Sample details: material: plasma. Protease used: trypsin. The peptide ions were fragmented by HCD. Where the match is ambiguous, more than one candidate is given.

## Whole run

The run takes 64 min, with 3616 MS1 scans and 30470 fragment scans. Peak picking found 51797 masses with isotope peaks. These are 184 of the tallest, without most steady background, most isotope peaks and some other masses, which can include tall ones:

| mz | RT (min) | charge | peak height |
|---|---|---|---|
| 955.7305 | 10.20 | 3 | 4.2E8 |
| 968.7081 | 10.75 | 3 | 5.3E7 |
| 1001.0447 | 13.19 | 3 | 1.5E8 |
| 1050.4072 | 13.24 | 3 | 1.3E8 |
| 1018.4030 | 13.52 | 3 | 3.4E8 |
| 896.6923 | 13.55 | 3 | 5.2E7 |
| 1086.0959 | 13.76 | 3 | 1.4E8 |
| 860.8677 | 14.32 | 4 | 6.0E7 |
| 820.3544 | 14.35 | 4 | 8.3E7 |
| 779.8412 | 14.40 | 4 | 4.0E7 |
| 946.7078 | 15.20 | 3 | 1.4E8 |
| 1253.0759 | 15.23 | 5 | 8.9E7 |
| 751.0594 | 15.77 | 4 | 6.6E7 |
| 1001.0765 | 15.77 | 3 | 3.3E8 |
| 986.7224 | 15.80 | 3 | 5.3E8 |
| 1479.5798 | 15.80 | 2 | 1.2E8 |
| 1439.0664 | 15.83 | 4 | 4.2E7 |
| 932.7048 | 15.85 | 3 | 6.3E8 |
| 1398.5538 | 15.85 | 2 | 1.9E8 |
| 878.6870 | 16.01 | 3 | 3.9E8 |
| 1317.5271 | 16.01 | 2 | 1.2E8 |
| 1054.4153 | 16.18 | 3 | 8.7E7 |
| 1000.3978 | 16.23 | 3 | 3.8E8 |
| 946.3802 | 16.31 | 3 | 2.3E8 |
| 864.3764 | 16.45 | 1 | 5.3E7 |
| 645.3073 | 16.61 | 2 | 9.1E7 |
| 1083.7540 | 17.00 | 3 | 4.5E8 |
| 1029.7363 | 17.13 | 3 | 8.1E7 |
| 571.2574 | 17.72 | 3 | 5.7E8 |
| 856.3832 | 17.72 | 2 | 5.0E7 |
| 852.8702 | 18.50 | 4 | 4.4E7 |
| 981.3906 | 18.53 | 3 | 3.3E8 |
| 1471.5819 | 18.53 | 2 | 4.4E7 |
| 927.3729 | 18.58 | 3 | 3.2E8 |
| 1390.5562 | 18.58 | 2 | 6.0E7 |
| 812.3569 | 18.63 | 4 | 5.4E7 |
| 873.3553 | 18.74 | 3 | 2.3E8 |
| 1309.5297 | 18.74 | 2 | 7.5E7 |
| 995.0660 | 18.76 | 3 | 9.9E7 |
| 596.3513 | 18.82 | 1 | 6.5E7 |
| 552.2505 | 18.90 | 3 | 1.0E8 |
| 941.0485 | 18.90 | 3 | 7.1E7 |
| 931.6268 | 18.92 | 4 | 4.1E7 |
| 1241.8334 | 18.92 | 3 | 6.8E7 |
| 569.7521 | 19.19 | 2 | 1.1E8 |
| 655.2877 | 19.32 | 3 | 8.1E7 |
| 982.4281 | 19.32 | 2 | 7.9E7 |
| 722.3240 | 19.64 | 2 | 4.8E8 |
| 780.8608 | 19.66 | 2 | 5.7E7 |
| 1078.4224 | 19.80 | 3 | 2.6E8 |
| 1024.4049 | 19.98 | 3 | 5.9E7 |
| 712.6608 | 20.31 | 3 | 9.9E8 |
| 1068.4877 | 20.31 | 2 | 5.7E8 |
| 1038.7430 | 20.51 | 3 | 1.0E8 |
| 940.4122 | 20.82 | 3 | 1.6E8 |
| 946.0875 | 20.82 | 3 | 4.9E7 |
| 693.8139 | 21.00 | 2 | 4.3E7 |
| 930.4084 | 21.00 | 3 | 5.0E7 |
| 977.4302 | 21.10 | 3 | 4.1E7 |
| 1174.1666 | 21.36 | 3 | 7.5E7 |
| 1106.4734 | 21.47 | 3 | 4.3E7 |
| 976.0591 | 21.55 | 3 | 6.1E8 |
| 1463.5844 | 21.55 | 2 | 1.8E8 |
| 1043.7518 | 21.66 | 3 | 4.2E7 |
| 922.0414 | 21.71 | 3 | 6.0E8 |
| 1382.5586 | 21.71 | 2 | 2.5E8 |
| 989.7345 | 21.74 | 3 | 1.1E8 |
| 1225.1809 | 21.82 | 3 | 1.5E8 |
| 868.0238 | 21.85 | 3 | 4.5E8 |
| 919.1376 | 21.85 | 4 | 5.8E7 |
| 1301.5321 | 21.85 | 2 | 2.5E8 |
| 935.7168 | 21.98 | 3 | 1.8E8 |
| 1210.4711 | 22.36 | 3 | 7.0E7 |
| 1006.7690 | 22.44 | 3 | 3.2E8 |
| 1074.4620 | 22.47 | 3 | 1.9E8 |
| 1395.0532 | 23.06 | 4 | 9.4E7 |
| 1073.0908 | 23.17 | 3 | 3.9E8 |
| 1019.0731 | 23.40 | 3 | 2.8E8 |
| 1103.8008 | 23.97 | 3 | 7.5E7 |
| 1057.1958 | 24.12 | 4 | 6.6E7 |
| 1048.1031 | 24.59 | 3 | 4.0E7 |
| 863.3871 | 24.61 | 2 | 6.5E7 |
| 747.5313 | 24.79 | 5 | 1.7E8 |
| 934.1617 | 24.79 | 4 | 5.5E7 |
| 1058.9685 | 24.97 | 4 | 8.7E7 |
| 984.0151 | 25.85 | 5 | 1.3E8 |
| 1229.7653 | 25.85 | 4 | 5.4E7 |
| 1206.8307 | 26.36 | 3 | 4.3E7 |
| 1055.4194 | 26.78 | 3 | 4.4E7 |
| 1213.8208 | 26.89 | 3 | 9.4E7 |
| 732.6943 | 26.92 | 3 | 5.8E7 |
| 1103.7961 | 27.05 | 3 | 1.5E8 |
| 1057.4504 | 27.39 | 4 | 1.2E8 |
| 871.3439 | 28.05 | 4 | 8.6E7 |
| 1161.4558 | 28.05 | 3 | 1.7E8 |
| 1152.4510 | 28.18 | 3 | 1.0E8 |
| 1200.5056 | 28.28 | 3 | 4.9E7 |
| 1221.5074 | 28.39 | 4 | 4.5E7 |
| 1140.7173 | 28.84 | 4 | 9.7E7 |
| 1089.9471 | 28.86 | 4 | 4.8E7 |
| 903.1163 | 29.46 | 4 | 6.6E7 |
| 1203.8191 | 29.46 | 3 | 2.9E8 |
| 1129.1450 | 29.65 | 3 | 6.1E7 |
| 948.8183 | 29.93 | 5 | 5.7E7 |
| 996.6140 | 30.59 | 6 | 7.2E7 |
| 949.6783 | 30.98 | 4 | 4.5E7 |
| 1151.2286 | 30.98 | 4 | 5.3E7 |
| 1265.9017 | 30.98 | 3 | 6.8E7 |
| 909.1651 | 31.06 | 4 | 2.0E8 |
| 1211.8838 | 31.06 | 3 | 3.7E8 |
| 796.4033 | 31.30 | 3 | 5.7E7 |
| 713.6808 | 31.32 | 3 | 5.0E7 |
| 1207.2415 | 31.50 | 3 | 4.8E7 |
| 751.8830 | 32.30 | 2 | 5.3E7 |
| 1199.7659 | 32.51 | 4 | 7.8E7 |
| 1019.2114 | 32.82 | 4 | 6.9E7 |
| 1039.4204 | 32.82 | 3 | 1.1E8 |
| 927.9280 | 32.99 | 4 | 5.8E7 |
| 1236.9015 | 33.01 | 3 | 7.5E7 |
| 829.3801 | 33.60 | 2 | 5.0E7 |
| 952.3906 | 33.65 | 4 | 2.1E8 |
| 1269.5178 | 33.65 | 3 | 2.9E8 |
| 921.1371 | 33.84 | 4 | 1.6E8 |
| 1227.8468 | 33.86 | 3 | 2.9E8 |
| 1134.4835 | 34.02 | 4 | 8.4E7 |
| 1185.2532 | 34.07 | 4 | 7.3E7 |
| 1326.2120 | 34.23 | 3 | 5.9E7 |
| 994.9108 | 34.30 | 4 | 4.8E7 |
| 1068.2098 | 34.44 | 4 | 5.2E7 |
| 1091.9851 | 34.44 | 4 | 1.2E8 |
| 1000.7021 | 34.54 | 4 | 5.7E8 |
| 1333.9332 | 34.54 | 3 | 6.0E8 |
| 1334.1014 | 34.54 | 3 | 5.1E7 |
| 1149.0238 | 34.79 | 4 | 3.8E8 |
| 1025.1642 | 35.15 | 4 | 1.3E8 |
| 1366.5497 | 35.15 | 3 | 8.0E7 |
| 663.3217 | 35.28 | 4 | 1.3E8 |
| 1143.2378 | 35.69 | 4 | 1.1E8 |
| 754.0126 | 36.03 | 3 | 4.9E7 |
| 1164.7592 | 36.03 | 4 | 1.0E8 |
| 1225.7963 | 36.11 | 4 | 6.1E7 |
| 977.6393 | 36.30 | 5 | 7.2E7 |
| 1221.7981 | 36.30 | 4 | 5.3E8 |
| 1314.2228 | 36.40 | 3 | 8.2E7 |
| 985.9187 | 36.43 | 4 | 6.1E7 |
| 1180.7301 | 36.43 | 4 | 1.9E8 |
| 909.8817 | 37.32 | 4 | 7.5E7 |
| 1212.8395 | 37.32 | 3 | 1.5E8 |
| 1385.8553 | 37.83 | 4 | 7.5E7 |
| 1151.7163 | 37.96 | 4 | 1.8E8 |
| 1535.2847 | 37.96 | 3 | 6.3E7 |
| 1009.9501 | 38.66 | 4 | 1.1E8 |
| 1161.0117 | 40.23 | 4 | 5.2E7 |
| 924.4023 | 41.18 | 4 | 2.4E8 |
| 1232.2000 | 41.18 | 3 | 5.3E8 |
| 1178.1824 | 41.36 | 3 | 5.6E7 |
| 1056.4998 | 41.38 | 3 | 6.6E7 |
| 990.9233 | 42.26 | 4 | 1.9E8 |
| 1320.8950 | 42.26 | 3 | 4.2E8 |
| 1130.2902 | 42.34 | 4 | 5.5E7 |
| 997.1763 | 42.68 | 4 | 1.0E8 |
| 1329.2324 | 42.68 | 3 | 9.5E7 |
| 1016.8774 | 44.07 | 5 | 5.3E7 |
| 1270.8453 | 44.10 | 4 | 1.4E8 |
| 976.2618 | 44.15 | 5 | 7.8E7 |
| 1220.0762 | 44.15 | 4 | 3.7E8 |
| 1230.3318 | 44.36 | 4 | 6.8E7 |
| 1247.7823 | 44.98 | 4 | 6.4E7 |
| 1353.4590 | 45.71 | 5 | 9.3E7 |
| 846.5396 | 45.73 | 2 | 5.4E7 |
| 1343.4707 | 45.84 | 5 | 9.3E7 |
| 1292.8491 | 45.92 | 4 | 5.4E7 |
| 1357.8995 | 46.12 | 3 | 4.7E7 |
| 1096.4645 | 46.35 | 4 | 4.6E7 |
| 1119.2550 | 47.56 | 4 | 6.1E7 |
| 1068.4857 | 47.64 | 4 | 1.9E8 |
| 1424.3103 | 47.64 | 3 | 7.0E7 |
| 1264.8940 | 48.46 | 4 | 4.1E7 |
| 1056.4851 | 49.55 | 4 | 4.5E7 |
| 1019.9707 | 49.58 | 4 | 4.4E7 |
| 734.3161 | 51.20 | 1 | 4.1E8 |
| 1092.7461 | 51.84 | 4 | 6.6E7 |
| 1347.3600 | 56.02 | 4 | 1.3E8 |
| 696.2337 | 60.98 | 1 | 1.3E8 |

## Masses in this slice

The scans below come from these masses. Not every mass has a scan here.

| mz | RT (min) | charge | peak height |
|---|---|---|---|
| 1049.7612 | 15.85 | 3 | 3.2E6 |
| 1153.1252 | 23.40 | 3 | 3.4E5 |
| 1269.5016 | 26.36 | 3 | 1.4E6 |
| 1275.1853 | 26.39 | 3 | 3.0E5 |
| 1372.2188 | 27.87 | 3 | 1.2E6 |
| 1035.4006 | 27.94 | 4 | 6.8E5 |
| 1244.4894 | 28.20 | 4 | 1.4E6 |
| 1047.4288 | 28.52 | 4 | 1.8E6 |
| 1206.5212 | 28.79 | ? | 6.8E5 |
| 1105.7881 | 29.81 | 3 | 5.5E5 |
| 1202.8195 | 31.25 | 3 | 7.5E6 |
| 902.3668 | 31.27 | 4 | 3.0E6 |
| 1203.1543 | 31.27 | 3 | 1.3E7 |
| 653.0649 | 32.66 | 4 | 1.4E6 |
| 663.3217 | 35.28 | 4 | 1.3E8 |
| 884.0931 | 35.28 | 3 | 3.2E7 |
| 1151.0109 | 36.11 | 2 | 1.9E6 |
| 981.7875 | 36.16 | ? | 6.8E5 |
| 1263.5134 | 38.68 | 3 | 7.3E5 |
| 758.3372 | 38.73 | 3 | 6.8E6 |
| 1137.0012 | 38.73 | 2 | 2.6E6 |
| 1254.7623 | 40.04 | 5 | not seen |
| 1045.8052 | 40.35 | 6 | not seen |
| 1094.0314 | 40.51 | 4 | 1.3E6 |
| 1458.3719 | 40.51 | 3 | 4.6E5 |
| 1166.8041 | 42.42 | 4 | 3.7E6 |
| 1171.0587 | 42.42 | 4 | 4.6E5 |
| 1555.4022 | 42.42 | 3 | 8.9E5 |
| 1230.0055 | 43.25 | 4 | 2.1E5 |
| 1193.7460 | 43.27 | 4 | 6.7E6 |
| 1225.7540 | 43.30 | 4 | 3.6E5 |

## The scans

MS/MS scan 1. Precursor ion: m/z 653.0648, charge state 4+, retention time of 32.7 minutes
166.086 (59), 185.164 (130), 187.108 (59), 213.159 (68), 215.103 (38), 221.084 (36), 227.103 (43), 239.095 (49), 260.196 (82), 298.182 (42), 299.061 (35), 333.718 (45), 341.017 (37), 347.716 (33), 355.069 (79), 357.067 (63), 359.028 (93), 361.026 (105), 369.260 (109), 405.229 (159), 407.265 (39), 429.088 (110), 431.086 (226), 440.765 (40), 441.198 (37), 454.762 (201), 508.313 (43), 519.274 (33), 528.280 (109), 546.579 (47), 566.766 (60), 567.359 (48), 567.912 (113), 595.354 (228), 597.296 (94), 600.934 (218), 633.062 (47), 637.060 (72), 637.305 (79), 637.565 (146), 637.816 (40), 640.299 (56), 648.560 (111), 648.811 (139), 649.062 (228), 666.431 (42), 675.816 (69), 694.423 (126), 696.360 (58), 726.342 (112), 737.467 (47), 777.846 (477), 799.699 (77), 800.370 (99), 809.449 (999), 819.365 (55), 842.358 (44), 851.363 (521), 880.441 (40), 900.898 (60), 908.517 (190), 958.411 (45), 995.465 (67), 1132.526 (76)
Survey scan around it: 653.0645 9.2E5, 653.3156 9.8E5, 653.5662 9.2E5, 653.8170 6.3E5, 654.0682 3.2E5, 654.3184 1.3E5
Peptide: LVRPEVDVM(+15.99)CTAFHDNEETFLK, probability 99%
Peak identities:
260.20 → y2
407.27 → y3
508.31 → y4
880.44 → y7
995.47 → y8
1132.53 → y9
566.77 → y9²⁺
640.30 → y10²⁺
675.82 → y11²⁺
726.34 → y12²⁺
777.85 → y13²⁺
851.36 → y14²⁺
567.91 → y14³⁺
900.90 → y15²⁺
600.93 → y15³⁺
958.41 → y16²⁺
799.70 → y20³⁺
213.16 → b2
369.26 → b3
595.35 → b5
298.18 → b5²⁺
694.42 → b6
347.72 → b6²⁺
809.45 → b7
405.23 → b7²⁺
908.52 → b8
454.76 → b8²⁺
528.28 → b9²⁺
819.37 → y14-CH4SO²⁺
842.36 → y14-H2O²⁺
519.27 → b9-H2O²⁺
185.16 → a2
567.36 → a5
666.43 → a6
637.06 → precursor-CH4SO⁴⁺
648.56 → precursor-H2O⁴⁺
648.81 → precursor-NH3⁴⁺
187.11 → internal VD-CO
215.10 → internal VD
227.10 → internal PE
441.20 → internal PEVD
637.31 → precursor-CH4SO⁴⁺ iso1
649.06 → precursor-NH3⁴⁺ iso1

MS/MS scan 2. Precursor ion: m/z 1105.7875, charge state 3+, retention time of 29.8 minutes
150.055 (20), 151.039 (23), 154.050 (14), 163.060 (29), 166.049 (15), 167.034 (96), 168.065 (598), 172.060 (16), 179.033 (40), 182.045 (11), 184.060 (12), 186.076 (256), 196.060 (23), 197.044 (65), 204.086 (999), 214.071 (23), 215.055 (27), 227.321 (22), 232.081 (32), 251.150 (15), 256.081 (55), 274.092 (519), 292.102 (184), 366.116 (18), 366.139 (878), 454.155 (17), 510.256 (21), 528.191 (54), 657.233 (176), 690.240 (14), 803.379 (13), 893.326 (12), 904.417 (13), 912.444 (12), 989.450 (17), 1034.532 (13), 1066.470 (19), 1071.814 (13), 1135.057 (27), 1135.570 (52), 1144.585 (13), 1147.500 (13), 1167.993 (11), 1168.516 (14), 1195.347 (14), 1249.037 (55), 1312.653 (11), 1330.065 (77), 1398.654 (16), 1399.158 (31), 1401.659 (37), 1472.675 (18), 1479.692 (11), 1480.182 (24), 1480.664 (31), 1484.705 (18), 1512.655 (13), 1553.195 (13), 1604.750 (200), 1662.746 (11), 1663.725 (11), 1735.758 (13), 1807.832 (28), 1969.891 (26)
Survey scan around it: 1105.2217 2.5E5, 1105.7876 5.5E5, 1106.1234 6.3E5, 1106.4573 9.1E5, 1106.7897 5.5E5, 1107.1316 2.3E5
Peptide: unassigned

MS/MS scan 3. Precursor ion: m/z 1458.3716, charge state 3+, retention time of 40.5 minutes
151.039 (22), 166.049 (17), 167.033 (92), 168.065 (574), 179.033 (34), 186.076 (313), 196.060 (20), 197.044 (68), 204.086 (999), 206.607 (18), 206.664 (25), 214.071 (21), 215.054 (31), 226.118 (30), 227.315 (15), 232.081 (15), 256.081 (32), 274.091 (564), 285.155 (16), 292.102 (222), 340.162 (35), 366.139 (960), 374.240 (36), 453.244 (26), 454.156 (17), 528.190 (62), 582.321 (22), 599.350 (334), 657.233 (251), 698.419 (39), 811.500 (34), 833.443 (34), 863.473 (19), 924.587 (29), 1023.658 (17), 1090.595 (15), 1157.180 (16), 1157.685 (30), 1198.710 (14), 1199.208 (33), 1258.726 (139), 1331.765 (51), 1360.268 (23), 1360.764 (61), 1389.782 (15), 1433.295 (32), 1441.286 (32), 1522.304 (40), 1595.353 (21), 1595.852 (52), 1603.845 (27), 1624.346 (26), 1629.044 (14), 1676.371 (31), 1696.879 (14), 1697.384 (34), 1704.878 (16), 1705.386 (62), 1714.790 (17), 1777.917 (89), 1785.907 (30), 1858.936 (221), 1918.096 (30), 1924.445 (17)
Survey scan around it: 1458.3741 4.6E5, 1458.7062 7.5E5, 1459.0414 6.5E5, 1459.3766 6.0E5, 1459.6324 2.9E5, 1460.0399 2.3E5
Peptide: VGQLQLSHN(+2059.73)LSLVILVPQNLK, probability 90%
Peak identities:
374.24 → y3
599.35 → y5
698.42 → y6
811.50 → y7
924.59 → y8
1023.66 → y9
285.16 → b3
863.47 → b8
1090.60 → b10
1389.78 → b13
582.32 → y5-NH3
168.07 → HexNAc-2H2O oxonium
186.08 → HexNAc-H2O oxonium
204.09 → HexNAc oxonium
274.09 → NeuAc-H2O oxonium
292.10 → NeuAc oxonium
366.14 → HexHexNAc oxonium
528.19 → Hex2HexNAc oxonium
657.23 → HexHexNAcNeuAc oxonium
1157.18 → Y0²⁺
1258.73 → Y1²⁺
1331.77 → Y1+Fuc²⁺
1360.27 → Y2²⁺
1433.30 → Y2+Fuc²⁺
1441.29 → Y3²⁺
1522.30 → Y4²⁺
226.12 → internal PQ
340.16 → internal PQN
453.24 → internal PQNL
1157.69 → Y0²⁺ iso1
1360.76 → Y2²⁺ iso1

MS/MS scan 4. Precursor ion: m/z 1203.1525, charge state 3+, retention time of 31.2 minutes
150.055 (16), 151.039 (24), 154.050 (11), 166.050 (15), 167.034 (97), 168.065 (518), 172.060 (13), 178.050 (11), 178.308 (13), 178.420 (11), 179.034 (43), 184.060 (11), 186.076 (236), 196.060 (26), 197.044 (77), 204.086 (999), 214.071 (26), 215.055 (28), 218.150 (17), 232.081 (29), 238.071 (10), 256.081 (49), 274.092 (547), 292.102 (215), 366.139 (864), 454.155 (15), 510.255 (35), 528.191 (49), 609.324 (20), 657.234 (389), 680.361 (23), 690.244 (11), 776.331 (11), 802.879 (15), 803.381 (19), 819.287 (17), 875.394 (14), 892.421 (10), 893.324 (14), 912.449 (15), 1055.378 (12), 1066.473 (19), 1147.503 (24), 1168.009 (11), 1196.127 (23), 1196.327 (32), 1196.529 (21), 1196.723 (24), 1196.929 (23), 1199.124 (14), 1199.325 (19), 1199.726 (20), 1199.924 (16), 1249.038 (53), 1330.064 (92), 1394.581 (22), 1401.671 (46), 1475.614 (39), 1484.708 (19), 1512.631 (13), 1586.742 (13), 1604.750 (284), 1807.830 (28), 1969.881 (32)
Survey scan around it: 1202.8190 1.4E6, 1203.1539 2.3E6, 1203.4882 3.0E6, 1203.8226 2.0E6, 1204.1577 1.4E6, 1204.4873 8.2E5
Peptide: FLN(+2204.77)DTMAVYEAK selected as M+1, probability 90%
Peak identities:
218.15 → y2
510.26 → y4
609.32 → y5
680.36 → y6
912.45 → y8
892.42 → b8
776.33 → b7-NH3
875.39 → b8-NH3
168.07 → HexNAc-2H2O oxonium
186.08 → HexNAc-H2O oxonium
204.09 → HexNAc oxonium
274.09 → NeuAc-H2O oxonium
292.10 → NeuAc oxonium
366.14 → HexHexNAc oxonium
528.19 → Hex2HexNAc oxonium
657.23 → HexHexNAcNeuAc oxonium
802.88 → Y1²⁺
1066.47 → Y4²⁺
1147.50 → Y5²⁺
1401.67 → Y0
1604.75 → Y1
1807.83 → Y2
1969.88 → Y3
803.38 → Y1²⁺ iso1

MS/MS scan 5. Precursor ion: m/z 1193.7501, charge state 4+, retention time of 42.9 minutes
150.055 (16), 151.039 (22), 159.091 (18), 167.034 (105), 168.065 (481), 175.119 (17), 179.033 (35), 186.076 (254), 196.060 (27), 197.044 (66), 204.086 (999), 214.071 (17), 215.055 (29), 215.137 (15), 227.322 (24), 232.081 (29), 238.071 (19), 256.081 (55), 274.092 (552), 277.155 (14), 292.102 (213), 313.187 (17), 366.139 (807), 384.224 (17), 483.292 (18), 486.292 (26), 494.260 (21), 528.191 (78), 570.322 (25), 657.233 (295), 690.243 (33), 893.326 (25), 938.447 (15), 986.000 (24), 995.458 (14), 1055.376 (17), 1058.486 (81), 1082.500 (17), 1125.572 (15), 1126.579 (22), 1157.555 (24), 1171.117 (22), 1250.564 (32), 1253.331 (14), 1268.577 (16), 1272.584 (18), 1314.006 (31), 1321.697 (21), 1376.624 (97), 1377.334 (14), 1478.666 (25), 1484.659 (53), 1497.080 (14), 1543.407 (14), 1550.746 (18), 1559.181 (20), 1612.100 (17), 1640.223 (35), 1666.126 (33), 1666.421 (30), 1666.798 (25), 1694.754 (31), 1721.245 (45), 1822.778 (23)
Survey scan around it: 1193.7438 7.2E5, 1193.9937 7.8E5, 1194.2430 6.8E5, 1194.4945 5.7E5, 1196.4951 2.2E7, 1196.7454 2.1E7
Peptide: ALQAVYSMMSWPDDVPPEGWNR with an N-glycan of about 2223 Da, composition not settled, probability 90%
Peak identities:
175.12 → y1
313.19 → b3
384.22 → b4
483.29 → b5
1082.50 → b10
1268.58 → b11
1694.75 → b15
1250.56 → b11-H2O
168.07 → HexNAc-2H2O oxonium
186.08 → HexNAc-H2O oxonium
204.09 → HexNAc oxonium
366.14 → HexHexNAc oxonium
528.19 → Hex2HexNAc oxonium
1376.62 → Y1²⁺
1559.18 → Y3²⁺
1640.22 → Y4²⁺
1721.25 → Y5²⁺
159.09 → immonium W

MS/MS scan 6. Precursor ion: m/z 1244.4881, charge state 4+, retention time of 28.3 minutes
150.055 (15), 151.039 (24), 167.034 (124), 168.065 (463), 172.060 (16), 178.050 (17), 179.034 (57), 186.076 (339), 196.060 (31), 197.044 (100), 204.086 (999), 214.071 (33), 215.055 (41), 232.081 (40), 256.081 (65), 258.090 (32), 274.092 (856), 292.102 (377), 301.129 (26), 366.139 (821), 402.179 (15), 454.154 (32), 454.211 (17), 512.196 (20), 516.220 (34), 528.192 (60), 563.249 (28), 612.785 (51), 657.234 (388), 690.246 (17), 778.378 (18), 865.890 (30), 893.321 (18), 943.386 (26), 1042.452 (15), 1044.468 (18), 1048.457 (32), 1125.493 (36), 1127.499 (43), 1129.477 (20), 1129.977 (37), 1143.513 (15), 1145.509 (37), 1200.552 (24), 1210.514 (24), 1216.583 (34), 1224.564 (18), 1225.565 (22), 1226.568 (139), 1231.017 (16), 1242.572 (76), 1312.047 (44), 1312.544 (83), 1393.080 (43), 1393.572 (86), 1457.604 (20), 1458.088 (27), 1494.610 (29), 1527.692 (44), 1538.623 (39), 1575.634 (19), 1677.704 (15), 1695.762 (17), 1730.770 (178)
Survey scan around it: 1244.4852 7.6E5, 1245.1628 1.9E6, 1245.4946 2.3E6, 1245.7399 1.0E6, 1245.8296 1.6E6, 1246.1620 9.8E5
Peptide: C(+57.02)IQANYSLMENGK, glycosylated (about 3447 Da of glycan, composition uncertain), probability 90%
Peak identities:
778.38 → y7
402.18 → b3
1210.51 → b10
168.07 → HexNAc-2H2O oxonium
186.08 → HexNAc-H2O oxonium
204.09 → HexNAc oxonium
274.09 → NeuAc-H2O oxonium
292.10 → NeuAc oxonium
366.14 → HexHexNAc oxonium
512.20 → HexHexNAcFuc oxonium
528.19 → Hex2HexNAc oxonium
657.23 → HexHexNAcNeuAc oxonium
865.89 → Y1²⁺
1048.46 → Y3²⁺
1129.48 → Y4²⁺
1527.69 → Y0
1730.77 → Y1
1129.98 → Y4²⁺ iso1

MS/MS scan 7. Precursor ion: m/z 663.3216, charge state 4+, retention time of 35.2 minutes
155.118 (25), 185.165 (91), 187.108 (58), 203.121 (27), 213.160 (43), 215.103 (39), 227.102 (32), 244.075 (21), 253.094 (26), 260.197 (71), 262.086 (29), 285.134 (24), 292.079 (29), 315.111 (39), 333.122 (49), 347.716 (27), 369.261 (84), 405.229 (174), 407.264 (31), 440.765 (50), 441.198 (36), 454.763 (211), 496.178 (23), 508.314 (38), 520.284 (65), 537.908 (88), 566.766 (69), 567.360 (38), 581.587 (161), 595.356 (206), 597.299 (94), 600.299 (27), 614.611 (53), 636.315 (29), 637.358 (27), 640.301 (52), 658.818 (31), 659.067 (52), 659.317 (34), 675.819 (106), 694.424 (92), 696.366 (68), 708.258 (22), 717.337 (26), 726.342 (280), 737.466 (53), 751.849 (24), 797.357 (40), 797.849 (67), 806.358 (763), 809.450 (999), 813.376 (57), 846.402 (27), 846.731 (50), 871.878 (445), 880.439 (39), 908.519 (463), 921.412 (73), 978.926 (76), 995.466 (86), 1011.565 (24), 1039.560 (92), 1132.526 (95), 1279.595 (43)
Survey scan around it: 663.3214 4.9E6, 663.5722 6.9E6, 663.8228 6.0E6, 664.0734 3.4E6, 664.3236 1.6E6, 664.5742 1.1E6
Compared with scan 1, the neutral mass is about 41.03 Da heavier. The peaks in common include scan 1's y4, y7, y8, y9, y9²⁺, y10²⁺, y11²⁺ and y12²⁺. Moved by the same mass, divided by the ion's charge: that scan's y14²⁺ to 871.88, y14³⁺ to 581.59, y15²⁺ to 921.41, y15³⁺ to 614.61, y16²⁺ to 978.93.
Peptide: LVRPEVDVMC(+57.02)TAFHDNEETFLK, probability 99%
Peak identities:
260.20 → y2
407.26 → y3
508.31 → y4
637.36 → y5
880.44 → y7
995.47 → y8
1132.53 → y9
566.77 → y9²⁺
1279.60 → y10
640.30 → y10²⁺
675.82 → y11²⁺
726.34 → y12²⁺
806.36 → y13²⁺
537.91 → y13³⁺
871.88 → y14²⁺
581.59 → y14³⁺
921.41 → y15²⁺
614.61 → y15³⁺
978.93 → y16²⁺
813.38 → y20³⁺
846.40 → y21³⁺
213.16 → b2
369.26 → b3
595.36 → b5
694.42 → b6
347.72 → b6²⁺
809.45 → b7
405.23 → b7²⁺
908.52 → b8
454.76 → b8²⁺
1039.56 → b9
520.28 → b9²⁺
600.30 → b10²⁺
717.34 → y12-H2O²⁺
797.36 → y13-H2O²⁺
797.85 → y13-NH3²⁺
185.17 → a2
567.36 → a5
1011.57 → a9
658.82 → precursor-H2O⁴⁺
659.07 → precursor-NH3⁴⁺
187.11 → internal VD-CO
215.10 → internal VD
227.10 → internal PE
244.08 → internal C(+57.02)T-H2O
253.09 → internal HD
262.09 → internal C(+57.02)T
285.13 → internal FH
292.08 → internal MC(+57.02)
315.11 → internal C(+57.02)TA-H2O
333.12 → internal C(+57.02)TA
441.20 → internal PEVD
496.18 → internal HDNE
659.32 → precursor-NH3⁴⁺ iso1
846.73 → y21³⁺ iso1

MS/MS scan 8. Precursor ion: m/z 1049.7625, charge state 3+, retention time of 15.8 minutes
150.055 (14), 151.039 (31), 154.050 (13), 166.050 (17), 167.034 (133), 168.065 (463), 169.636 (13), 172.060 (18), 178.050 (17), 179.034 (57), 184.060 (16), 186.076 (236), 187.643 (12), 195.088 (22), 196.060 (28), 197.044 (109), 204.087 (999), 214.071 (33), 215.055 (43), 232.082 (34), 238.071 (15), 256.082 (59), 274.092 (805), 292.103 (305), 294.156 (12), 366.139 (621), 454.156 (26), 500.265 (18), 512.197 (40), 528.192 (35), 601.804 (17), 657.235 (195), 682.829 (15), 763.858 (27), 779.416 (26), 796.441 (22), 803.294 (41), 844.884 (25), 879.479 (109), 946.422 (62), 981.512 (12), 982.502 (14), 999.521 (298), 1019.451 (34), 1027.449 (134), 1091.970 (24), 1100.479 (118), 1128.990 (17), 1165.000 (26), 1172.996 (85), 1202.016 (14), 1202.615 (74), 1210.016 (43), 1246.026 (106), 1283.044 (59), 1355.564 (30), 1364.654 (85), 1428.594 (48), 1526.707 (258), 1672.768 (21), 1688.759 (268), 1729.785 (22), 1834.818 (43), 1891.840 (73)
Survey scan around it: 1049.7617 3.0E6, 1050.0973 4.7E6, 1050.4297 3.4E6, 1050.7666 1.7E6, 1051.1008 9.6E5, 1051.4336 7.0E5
Peptide: GHVN(+2350.83)ITR, probability 90%
Peak identities:
195.09 → b2
294.16 → b3
168.07 → HexNAc-2H2O oxonium
186.08 → HexNAc-H2O oxonium
204.09 → HexNAc oxonium
274.09 → NeuAc-H2O oxonium
292.10 → NeuAc oxonium
366.14 → HexHexNAc oxonium
500.27 → Y1²⁺
512.20 → HexHexNAcFuc oxonium
528.19 → Hex2HexNAc oxonium
601.80 → Y2²⁺
657.24 → HexHexNAcNeuAc oxonium
682.83 → Y3²⁺
763.86 → Y4²⁺
796.44 → Y0
844.88 → Y5²⁺
999.52 → Y1
1202.62 → Y2
1364.65 → Y3
1526.71 → Y4
1688.76 → Y5

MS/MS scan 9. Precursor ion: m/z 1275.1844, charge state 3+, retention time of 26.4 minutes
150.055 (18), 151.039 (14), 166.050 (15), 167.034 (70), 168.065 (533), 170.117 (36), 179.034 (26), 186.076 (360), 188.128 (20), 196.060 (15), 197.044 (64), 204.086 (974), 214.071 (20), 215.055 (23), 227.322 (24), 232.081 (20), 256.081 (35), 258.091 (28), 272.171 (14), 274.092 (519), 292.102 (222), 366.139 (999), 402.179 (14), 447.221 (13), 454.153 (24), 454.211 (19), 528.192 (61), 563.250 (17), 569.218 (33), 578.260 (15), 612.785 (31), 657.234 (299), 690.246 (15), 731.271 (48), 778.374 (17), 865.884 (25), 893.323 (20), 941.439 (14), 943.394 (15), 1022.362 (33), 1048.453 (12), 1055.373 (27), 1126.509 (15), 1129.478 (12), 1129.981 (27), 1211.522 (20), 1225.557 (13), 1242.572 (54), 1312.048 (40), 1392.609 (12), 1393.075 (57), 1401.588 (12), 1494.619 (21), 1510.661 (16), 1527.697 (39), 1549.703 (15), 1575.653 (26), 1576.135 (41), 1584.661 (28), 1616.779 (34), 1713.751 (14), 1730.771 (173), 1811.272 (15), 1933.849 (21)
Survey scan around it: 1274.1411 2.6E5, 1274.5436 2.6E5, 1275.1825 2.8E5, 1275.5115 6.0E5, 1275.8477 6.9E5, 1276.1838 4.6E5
Peptide: C(+57.02)IQANYSLMENGK plus an N-glycan near 2296 Da; its composition is open, probability 90%
Peak identities:
447.22 → y4
578.26 → y5
778.37 → y7
941.44 → y8
1126.51 → y10
402.18 → b3
168.07 → HexNAc-2H2O oxonium
186.08 → HexNAc-H2O oxonium
204.09 → HexNAc oxonium
366.14 → HexHexNAc oxonium
528.19 → Hex2HexNAc oxonium
865.88 → Y1²⁺
1048.45 → Y3²⁺
1129.48 → Y4²⁺
1527.70 → Y0
1730.77 → Y1
1933.85 → Y2
1129.98 → Y4²⁺ iso1

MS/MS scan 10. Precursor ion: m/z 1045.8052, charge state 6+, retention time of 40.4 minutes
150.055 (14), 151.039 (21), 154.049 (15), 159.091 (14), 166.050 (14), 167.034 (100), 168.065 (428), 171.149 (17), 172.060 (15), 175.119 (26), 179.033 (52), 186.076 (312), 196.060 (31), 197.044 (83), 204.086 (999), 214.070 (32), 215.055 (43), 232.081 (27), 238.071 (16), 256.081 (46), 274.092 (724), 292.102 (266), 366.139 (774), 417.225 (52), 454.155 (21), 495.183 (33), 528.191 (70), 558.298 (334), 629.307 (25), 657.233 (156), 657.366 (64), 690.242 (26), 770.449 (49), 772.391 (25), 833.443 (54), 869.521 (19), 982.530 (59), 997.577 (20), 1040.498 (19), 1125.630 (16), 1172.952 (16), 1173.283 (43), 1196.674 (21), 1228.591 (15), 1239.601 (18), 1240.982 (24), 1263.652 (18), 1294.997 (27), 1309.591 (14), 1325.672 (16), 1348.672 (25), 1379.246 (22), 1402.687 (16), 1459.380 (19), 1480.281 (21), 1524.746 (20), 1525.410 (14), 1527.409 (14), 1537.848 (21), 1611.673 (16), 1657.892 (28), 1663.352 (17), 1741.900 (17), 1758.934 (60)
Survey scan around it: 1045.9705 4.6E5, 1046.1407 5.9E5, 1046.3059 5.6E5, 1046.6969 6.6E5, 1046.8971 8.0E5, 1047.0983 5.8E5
Peptide: unidentified

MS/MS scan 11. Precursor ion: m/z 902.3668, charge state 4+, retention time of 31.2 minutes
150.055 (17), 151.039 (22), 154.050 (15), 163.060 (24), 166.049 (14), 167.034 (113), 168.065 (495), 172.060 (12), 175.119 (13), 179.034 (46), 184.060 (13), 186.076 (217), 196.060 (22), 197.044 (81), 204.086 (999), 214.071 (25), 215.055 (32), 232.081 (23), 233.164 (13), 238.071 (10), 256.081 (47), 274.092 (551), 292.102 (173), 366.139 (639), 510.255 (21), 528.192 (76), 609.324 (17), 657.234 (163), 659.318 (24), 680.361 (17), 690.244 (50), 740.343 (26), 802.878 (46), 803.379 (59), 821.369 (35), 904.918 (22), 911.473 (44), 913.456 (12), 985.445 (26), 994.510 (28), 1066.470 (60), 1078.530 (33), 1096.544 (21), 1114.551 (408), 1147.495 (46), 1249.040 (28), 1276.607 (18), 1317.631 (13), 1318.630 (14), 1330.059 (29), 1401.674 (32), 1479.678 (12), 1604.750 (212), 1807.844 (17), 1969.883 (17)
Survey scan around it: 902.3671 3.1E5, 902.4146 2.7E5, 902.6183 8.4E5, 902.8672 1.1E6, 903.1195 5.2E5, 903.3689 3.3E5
Peptide: FLN(+2204.77)DTMAVYEAK, probability 90%
Peak identities:
510.26 → y4
609.32 → y5
680.36 → y6
233.16 → a2
168.07 → HexNAc-2H2O oxonium
186.08 → HexNAc-H2O oxonium
204.09 → HexNAc oxonium
274.09 → NeuAc-H2O oxonium
292.10 → NeuAc oxonium
366.14 → HexHexNAc oxonium
528.19 → Hex2HexNAc oxonium
657.23 → HexHexNAcNeuAc oxonium
802.88 → Y1²⁺
985.45 → Y3²⁺
1066.47 → Y4²⁺
1147.50 → Y5²⁺
1401.67 → Y0
1604.75 → Y1
1807.84 → Y2
1969.88 → Y3
803.38 → Y1²⁺ iso1

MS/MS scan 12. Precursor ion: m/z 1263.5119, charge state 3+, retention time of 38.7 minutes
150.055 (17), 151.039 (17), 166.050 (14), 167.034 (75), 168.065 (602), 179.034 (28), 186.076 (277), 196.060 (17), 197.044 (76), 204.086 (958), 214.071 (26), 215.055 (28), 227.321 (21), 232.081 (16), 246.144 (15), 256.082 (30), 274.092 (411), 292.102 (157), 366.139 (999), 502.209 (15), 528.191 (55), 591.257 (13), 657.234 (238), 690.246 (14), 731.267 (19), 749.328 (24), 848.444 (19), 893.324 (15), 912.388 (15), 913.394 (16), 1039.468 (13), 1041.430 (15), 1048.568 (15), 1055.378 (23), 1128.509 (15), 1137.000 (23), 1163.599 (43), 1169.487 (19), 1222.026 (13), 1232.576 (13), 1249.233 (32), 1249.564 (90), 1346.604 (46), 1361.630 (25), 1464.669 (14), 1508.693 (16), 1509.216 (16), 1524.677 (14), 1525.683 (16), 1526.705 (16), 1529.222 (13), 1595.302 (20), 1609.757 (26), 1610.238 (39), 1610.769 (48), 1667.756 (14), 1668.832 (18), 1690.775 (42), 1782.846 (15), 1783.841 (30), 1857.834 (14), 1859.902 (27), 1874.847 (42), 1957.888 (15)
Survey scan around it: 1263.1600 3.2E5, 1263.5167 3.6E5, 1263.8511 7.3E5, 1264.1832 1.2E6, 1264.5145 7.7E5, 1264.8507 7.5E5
Peptide: no peptide assigned

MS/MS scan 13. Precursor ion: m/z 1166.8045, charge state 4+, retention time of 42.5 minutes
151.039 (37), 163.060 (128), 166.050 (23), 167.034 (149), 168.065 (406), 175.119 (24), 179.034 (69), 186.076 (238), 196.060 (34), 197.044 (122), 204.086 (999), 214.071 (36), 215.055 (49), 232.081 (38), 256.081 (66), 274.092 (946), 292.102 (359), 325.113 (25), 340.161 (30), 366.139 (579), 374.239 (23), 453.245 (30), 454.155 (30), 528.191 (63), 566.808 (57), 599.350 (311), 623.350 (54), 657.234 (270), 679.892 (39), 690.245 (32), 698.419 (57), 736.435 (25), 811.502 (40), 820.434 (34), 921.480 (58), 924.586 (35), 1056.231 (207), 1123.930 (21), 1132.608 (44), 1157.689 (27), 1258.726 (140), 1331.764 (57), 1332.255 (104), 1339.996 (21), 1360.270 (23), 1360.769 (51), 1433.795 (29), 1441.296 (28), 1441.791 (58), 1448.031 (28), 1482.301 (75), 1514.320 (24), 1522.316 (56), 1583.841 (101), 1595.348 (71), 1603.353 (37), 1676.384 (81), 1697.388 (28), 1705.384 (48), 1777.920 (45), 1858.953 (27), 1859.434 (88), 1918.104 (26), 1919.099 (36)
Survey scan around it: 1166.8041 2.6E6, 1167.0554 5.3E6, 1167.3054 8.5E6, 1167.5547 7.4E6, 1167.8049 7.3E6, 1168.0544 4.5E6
Peptide: VGQLQLSHN(+2350.83)LSLVILVPQNLK, probability 90%
Peak identities:
374.24 → y3
599.35 → y5
698.42 → y6
811.50 → y7
924.59 → y8
168.07 → HexNAc-2H2O oxonium
186.08 → HexNAc-H2O oxonium
204.09 → HexNAc oxonium
274.09 → NeuAc-H2O oxonium
292.10 → NeuAc oxonium
366.14 → HexHexNAc oxonium
528.19 → Hex2HexNAc oxonium
657.23 → HexHexNAcNeuAc oxonium
1258.73 → Y1²⁺
1331.76 → Y1+Fuc²⁺
1360.27 → Y2²⁺
1441.30 → Y3²⁺
1522.32 → Y4²⁺
1603.35 → Y5²⁺
340.16 → internal PQN
453.25 → internal PQNL
1332.26 → Y1+Fuc²⁺ iso1
1360.77 → Y2²⁺ iso1
1441.79 → Y3²⁺ iso1

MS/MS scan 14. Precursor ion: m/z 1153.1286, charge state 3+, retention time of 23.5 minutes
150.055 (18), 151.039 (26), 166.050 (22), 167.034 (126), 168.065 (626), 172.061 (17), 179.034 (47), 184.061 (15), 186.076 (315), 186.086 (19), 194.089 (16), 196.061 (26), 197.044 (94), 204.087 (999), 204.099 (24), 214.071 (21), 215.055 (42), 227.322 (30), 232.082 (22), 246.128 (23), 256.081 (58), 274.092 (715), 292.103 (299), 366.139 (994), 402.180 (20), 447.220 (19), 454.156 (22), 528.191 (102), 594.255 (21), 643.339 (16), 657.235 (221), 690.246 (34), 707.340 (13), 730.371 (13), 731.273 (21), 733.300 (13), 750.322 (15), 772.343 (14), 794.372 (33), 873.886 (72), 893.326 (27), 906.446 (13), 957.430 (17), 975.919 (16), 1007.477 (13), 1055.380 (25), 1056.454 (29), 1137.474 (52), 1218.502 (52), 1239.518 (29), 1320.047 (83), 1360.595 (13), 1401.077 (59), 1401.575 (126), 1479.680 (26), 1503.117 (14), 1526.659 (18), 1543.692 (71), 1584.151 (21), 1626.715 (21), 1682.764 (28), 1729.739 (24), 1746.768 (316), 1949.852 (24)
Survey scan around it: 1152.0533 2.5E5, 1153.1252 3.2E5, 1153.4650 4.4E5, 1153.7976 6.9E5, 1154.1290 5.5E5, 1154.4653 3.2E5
Peptide: C(+57.02)IQAN(+1913.68)YSLM(+15.99)ENGK, probability 90%
Peak identities:
447.22 → y4
594.26 → y5
707.34 → y6
794.37 → y7
957.43 → y8
402.18 → b3
750.32 → b6
643.34 → y6-CH4SO
730.37 → y7-CH4SO
1007.48 → y9-CH4SO
733.30 → b6-NH3
246.13 → a2
168.07 → HexNAc-2H2O oxonium
186.08 → HexNAc-H2O oxonium
204.09 → HexNAc oxonium
274.09 → NeuAc-H2O oxonium
292.10 → NeuAc oxonium
366.14 → HexHexNAc oxonium
528.19 → Hex2HexNAc oxonium
657.24 → HexHexNAcNeuAc oxonium
772.34 → Y0²⁺
873.89 → Y1²⁺
1056.45 → Y3²⁺
1137.47 → Y4²⁺
1218.50 → Y5²⁺
1543.69 → Y0
1746.77 → Y1
1949.85 → Y2
186.09 → internal AN

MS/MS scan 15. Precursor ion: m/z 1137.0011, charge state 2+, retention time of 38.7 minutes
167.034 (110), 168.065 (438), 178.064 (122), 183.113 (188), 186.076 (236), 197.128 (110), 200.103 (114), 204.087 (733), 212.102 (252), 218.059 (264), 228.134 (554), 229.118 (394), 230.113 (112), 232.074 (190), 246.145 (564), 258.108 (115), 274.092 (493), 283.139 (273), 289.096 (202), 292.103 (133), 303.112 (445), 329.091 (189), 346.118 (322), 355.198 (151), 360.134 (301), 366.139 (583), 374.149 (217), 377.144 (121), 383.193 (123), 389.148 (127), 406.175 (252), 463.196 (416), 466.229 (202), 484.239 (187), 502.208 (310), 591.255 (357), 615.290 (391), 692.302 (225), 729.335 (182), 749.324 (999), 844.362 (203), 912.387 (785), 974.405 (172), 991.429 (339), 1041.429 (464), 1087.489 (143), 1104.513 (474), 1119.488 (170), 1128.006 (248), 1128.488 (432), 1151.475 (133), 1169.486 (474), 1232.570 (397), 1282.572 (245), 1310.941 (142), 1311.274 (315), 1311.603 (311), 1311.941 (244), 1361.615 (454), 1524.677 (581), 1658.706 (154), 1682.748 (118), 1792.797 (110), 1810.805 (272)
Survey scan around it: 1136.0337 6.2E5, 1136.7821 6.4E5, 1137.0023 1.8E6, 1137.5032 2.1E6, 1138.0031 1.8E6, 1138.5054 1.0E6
Peptide: AAC(+57.02)AQLNDFLQEYGTQGC(+57.02)QV, probability 99%
Peak identities:
246.15 → y2
406.18 → y3
463.20 → y4
591.26 → y5
692.30 → y6
749.32 → y7
912.39 → y8
1041.43 → y9
1169.49 → y10
1282.57 → y11
1658.71 → y14
303.11 → b3
374.15 → b4
502.21 → b5
615.29 → b6
729.34 → b7
844.36 → b8
991.43 → b9
1104.51 → b10
1232.57 → b11
1361.62 → b12
1524.68 → b13
1682.75 → b15
1810.81 → b16
228.13 → y2-H2O
229.12 → y2-NH3
389.15 → y3-NH3
1151.48 → y10-H2O
974.41 → b9-NH3
1087.49 → b10-NH3
1792.80 → b16-H2O
1128.49 → precursor-NH3²⁺
200.10 → internal AQ
212.10 → internal TQ-H2O
218.06 → internal GC(+57.02)
230.11 → internal TQ
232.07 → internal AC(+57.02)
258.11 → internal QE
289.10 → internal C(+57.02)Q
346.12 → internal QGC(+57.02)
360.13 → internal C(+57.02)AQ
377.14 → internal NDF

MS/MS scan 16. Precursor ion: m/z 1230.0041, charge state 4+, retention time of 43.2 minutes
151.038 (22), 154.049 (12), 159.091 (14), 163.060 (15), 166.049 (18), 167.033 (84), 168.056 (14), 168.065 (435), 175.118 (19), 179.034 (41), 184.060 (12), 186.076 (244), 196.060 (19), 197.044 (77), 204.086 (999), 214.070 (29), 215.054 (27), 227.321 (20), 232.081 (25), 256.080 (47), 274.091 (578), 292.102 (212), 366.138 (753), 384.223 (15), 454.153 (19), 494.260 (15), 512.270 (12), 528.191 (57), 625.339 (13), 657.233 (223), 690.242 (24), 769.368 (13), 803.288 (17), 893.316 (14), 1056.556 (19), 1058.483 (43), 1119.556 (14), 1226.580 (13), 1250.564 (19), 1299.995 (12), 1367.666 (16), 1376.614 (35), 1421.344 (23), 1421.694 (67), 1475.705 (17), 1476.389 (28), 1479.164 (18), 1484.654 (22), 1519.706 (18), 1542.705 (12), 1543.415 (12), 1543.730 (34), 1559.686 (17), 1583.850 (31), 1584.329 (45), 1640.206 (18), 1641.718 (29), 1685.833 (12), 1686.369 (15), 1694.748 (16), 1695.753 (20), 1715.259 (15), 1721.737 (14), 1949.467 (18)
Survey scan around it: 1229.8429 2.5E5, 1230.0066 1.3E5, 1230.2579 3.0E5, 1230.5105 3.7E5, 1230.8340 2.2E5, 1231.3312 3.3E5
Peptide: unknown

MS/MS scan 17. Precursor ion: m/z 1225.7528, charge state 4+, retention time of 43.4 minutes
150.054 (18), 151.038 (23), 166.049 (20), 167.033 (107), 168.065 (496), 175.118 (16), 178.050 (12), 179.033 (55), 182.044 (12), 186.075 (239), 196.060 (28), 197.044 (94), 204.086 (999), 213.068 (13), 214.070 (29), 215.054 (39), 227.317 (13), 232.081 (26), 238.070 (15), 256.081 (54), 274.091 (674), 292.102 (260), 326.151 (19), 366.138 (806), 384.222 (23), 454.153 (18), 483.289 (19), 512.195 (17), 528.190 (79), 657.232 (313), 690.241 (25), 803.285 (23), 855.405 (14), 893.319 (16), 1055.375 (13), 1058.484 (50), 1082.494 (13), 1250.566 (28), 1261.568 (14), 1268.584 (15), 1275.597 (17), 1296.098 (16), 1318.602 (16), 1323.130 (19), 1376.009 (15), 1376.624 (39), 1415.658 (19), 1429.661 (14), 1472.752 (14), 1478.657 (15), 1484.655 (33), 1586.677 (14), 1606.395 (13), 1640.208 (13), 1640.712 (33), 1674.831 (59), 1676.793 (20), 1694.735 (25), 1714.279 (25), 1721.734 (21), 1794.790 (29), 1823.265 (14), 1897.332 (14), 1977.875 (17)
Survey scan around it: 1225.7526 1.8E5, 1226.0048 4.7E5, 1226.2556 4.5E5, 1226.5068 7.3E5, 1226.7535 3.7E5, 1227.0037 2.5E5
Peptide: ALQAVYSMMSWPDDVPPEGWN(+2350.83)R, probability 90%
Peak identities:
175.12 → y1
855.41 → y7
384.22 → b4
483.29 → b5
1082.49 → b10
1268.58 → b11
1694.74 → b15
1250.57 → b11-H2O
168.07 → HexNAc-2H2O oxonium
186.08 → HexNAc-H2O oxonium
204.09 → HexNAc oxonium
274.09 → NeuAc-H2O oxonium
292.10 → NeuAc oxonium
366.14 → HexHexNAc oxonium
512.20 → HexHexNAcFuc oxonium
528.19 → Hex2HexNAc oxonium
657.23 → HexHexNAcNeuAc oxonium
1376.62 → Y1²⁺
1640.21 → Y4²⁺
1640.71 → Y4²⁺ iso1

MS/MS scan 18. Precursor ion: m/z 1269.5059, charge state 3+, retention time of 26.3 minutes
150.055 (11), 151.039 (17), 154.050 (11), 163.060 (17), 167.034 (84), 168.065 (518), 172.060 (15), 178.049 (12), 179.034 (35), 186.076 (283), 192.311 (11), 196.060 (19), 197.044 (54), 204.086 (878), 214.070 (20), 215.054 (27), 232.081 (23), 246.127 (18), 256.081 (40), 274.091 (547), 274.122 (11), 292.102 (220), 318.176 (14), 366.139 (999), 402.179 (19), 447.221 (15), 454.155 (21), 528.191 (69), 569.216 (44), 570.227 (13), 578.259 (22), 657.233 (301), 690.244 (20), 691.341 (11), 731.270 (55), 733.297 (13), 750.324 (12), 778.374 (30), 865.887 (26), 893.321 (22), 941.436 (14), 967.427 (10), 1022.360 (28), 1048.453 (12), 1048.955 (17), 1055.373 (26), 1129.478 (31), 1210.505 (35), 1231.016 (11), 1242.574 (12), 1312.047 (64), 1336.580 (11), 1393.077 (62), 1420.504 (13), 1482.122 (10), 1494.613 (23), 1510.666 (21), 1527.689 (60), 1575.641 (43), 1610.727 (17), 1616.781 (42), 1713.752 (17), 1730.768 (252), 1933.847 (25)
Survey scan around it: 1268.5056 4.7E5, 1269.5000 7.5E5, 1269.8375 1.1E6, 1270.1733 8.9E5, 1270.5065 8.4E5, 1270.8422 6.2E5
Peptide: C(+57.02)IQAN(+2278.81)YSLMENGK, probability 90%
Peak identities:
318.18 → y3
447.22 → y4
578.26 → y5
691.34 → y6
778.37 → y7
941.44 → y8
274.12 → b2
402.18 → b3
750.32 → b6
570.23 → b5-NH3
733.30 → b6-NH3
246.13 → a2
168.07 → HexNAc-2H2O oxonium
186.08 → HexNAc-H2O oxonium
204.09 → HexNAc oxonium
274.09 → NeuAc-H2O oxonium
292.10 → NeuAc oxonium
366.14 → HexHexNAc oxonium
528.19 → Hex2HexNAc oxonium
657.23 → HexHexNAcNeuAc oxonium
865.89 → Y1²⁺
967.43 → Y2²⁺
1048.45 → Y3²⁺
1129.48 → Y4²⁺
1527.69 → Y0
1730.77 → Y1
1933.85 → Y2
1048.96 → Y3²⁺ iso1

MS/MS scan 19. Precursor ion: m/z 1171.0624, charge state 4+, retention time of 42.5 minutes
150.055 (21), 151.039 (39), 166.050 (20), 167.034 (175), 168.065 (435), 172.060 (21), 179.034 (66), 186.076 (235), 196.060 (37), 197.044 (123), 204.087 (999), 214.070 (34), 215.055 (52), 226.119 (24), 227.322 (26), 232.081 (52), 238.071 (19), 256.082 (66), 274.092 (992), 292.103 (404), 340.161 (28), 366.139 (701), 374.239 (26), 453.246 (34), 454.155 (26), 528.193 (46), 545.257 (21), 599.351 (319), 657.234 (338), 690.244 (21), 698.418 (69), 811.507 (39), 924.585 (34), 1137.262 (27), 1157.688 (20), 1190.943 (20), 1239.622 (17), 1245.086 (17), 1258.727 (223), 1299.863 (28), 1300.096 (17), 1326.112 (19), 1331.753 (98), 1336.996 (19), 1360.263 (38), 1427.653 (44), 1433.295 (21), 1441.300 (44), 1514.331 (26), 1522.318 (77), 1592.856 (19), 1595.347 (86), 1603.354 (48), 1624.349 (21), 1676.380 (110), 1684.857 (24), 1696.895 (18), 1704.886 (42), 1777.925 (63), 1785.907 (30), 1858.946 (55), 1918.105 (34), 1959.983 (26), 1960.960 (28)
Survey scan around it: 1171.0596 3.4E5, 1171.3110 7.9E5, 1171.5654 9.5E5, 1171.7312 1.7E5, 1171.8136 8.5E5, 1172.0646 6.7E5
Peptide: VGQLQLSHNLSLVILVPQNLK with an N-glycan of about 2368 Da, composition not settled, probability 90%
Peak identities:
374.24 → y3
599.35 → y5
698.42 → y6
811.51 → y7
924.59 → y8
168.07 → HexNAc-2H2O oxonium
186.08 → HexNAc-H2O oxonium
204.09 → HexNAc oxonium
274.09 → NeuAc-H2O oxonium
292.10 → NeuAc oxonium
366.14 → HexHexNAc oxonium
528.19 → Hex2HexNAc oxonium
657.23 → HexHexNAcNeuAc oxonium
1258.73 → Y1²⁺
1331.75 → Y1+Fuc²⁺
1360.26 → Y2²⁺
1433.30 → Y2+Fuc²⁺
1441.30 → Y3²⁺
1522.32 → Y4²⁺
1603.35 → Y5²⁺
226.12 → internal PQ
340.16 → internal PQN
453.25 → internal PQNL

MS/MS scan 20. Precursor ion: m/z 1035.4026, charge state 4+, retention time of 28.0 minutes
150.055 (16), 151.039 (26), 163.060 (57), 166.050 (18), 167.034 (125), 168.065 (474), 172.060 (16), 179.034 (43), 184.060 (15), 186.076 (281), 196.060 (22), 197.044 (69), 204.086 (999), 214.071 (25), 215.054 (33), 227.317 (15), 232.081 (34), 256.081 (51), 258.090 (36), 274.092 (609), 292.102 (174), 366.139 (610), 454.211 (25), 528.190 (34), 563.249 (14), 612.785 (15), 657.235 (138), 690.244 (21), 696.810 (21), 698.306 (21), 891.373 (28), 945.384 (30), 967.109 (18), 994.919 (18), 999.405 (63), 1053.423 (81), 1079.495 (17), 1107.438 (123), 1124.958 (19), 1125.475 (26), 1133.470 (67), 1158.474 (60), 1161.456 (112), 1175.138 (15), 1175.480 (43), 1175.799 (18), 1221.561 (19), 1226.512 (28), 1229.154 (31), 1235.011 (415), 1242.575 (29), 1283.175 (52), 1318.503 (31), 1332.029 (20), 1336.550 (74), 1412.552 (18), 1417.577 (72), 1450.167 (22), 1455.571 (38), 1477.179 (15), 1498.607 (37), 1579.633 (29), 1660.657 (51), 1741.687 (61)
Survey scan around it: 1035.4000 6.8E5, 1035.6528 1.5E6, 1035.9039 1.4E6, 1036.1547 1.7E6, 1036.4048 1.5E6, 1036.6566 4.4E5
Peptide: YN(+1872.65)WSFIHC(+57.02)PAC(+57.02)QC(+57.02)NGHSK, probability 90%
Peak identities:
1158.47 → y10
1318.50 → y11
1455.57 → y12
994.92 → y16²⁺
698.31 → b5
168.07 → HexNAc-2H2O oxonium
186.08 → HexNAc-H2O oxonium
204.09 → HexNAc oxonium
274.09 → NeuAc-H2O oxonium
292.10 → NeuAc oxonium
366.14 → HexHexNAc oxonium
528.19 → Hex2HexNAc oxonium
657.24 → HexHexNAcNeuAc oxonium
891.37 → Y2³⁺
945.38 → Y3³⁺
999.41 → Y4³⁺
1053.42 → Y5³⁺
1133.47 → Y0²⁺
1235.01 → Y1²⁺
1336.55 → Y2²⁺
1417.58 → Y3²⁺
1498.61 → Y4²⁺
1579.63 → Y5²⁺
258.09 → internal C(+57.02)P

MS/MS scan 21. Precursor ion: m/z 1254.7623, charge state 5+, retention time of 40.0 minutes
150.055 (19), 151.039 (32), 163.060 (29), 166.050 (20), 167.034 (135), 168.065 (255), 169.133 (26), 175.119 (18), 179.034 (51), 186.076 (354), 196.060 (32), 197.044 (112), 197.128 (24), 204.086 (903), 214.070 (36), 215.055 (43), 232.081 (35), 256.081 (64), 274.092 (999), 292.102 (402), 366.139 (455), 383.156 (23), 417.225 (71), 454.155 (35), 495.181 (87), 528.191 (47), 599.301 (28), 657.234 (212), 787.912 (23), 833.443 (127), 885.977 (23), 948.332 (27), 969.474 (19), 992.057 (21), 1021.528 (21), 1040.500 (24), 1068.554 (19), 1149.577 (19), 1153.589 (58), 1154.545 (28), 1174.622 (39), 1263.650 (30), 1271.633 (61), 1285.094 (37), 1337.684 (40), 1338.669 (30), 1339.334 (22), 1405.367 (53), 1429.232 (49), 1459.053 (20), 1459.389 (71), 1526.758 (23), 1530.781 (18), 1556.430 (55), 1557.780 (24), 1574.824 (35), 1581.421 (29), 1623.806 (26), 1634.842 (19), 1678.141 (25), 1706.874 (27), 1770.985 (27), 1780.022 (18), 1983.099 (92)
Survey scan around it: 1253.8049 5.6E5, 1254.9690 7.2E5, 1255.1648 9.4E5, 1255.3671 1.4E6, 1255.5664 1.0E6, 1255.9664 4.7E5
Peptide: none found

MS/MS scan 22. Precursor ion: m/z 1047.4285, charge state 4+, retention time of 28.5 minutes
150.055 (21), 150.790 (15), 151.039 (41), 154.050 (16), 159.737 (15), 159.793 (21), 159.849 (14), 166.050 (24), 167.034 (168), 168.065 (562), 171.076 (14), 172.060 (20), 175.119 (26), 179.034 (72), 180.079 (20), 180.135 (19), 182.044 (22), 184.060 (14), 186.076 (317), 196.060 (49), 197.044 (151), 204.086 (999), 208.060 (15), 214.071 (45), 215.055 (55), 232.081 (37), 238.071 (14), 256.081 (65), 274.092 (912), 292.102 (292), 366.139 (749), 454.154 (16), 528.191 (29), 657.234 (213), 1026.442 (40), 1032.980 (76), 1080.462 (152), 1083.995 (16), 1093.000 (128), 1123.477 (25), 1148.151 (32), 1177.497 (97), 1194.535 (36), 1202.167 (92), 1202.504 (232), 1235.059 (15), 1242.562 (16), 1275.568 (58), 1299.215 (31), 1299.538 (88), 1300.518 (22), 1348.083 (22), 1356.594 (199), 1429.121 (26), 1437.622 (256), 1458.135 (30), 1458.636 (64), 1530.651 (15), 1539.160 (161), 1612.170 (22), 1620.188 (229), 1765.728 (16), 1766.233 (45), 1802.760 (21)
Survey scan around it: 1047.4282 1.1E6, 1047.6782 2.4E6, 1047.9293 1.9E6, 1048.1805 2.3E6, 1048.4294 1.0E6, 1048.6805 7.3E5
Peptide: no peptide assigned

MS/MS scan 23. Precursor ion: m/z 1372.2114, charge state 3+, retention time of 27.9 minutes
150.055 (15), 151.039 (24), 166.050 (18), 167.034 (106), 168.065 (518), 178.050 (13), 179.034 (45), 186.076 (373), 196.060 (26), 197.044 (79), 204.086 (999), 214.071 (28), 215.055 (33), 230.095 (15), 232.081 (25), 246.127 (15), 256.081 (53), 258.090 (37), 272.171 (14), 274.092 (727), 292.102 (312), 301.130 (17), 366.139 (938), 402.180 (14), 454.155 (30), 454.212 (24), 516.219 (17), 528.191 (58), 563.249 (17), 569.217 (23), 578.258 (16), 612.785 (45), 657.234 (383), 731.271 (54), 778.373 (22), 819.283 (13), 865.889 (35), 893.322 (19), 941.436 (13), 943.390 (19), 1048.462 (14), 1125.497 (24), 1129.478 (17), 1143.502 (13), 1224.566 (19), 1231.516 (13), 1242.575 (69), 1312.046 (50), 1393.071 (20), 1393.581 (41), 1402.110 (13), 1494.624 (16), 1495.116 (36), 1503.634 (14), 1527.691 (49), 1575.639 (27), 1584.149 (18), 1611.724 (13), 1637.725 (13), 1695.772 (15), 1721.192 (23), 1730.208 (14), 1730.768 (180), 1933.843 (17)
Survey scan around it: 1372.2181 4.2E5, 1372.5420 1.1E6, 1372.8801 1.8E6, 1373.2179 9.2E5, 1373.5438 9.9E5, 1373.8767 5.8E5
Peptide: C(+57.02)IQANYSLMENGK carrying about 2587 Da of N-glycan of unsettled composition, probability 90%
Peak identities:
578.26 → y5
778.37 → y7
941.44 → y8
402.18 → b3
246.13 → a2
168.07 → HexNAc-2H2O oxonium
186.08 → HexNAc-H2O oxonium
204.09 → HexNAc oxonium
274.09 → NeuAc-H2O oxonium
292.10 → NeuAc oxonium
366.14 → HexHexNAc oxonium
528.19 → Hex2HexNAc oxonium
657.23 → HexHexNAcNeuAc oxonium
865.89 → Y1²⁺
1048.46 → Y3²⁺
1129.48 → Y4²⁺
1527.69 → Y0
1730.77 → Y1
1933.84 → Y2

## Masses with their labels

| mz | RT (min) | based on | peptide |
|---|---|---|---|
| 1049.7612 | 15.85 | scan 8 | GHVN(+2350.83)ITR |
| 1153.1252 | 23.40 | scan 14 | C(+57.02)IQAN(+1913.68)YSLM(+15.99)ENGK |
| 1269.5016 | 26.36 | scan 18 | C(+57.02)IQAN(+2278.81)YSLMENGK |
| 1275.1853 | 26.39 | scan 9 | C(+57.02)IQANYSLMENGK with an N-glycan of about 2296 Da, composition not settled |
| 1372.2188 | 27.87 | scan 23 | C(+57.02)IQANYSLMENGK carrying about 2587 Da of N-glycan of unsettled composition |
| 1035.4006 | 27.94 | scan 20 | YN(+1872.65)WSFIHC(+57.02)PAC(+57.02)QC(+57.02)NGHSK |
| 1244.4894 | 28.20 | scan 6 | C(+57.02)IQANYSLMENGK plus an N-glycan near 3447 Da; its composition is open |
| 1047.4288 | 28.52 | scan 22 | unknown |
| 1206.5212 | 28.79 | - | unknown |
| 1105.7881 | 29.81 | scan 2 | unknown |
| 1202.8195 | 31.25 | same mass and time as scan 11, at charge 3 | FLN(+2204.77)DTMAVYEAK |
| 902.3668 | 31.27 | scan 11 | FLN(+2204.77)DTMAVYEAK |
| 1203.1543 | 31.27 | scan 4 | FLN(+2204.77)DTMAVYEAK selected as M+1 |
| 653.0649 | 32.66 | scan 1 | LVRPEVDVM(+15.99)CTAFHDNEETFLK |
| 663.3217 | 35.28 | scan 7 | LVRPEVDVMC(+57.02)TAFHDNEETFLK |
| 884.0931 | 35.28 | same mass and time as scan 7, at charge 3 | LVRPEVDVMC(+57.02)TAFHDNEETFLK |
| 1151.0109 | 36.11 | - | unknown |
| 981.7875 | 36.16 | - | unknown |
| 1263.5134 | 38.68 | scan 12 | unknown |
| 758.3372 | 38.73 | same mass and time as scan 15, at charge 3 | AAC(+57.02)AQLNDFLQEYGTQGC(+57.02)QV |
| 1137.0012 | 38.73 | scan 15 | AAC(+57.02)AQLNDFLQEYGTQGC(+57.02)QV |
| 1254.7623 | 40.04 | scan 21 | unknown |
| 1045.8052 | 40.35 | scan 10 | unknown |
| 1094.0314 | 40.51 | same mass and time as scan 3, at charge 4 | VGQLQLSHN(+2059.73)LSLVILVPQNLK |
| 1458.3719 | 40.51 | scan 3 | VGQLQLSHN(+2059.73)LSLVILVPQNLK |
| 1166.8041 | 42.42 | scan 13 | VGQLQLSHN(+2350.83)LSLVILVPQNLK |
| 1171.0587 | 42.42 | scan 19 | VGQLQLSHNLSLVILVPQNLK with an N-glycan of about 2368 Da, composition not settled |
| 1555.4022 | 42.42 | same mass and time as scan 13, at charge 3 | VGQLQLSHN(+2350.83)LSLVILVPQNLK |
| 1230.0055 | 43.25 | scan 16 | unknown |
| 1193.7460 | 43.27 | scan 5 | ALQAVYSMMSWPDDVPPEGWNR, glycosylated (about 2223 Da of glycan, composition uncertain) |
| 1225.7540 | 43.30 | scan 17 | ALQAVYSMMSWPDDVPPEGWN(+2350.83)R |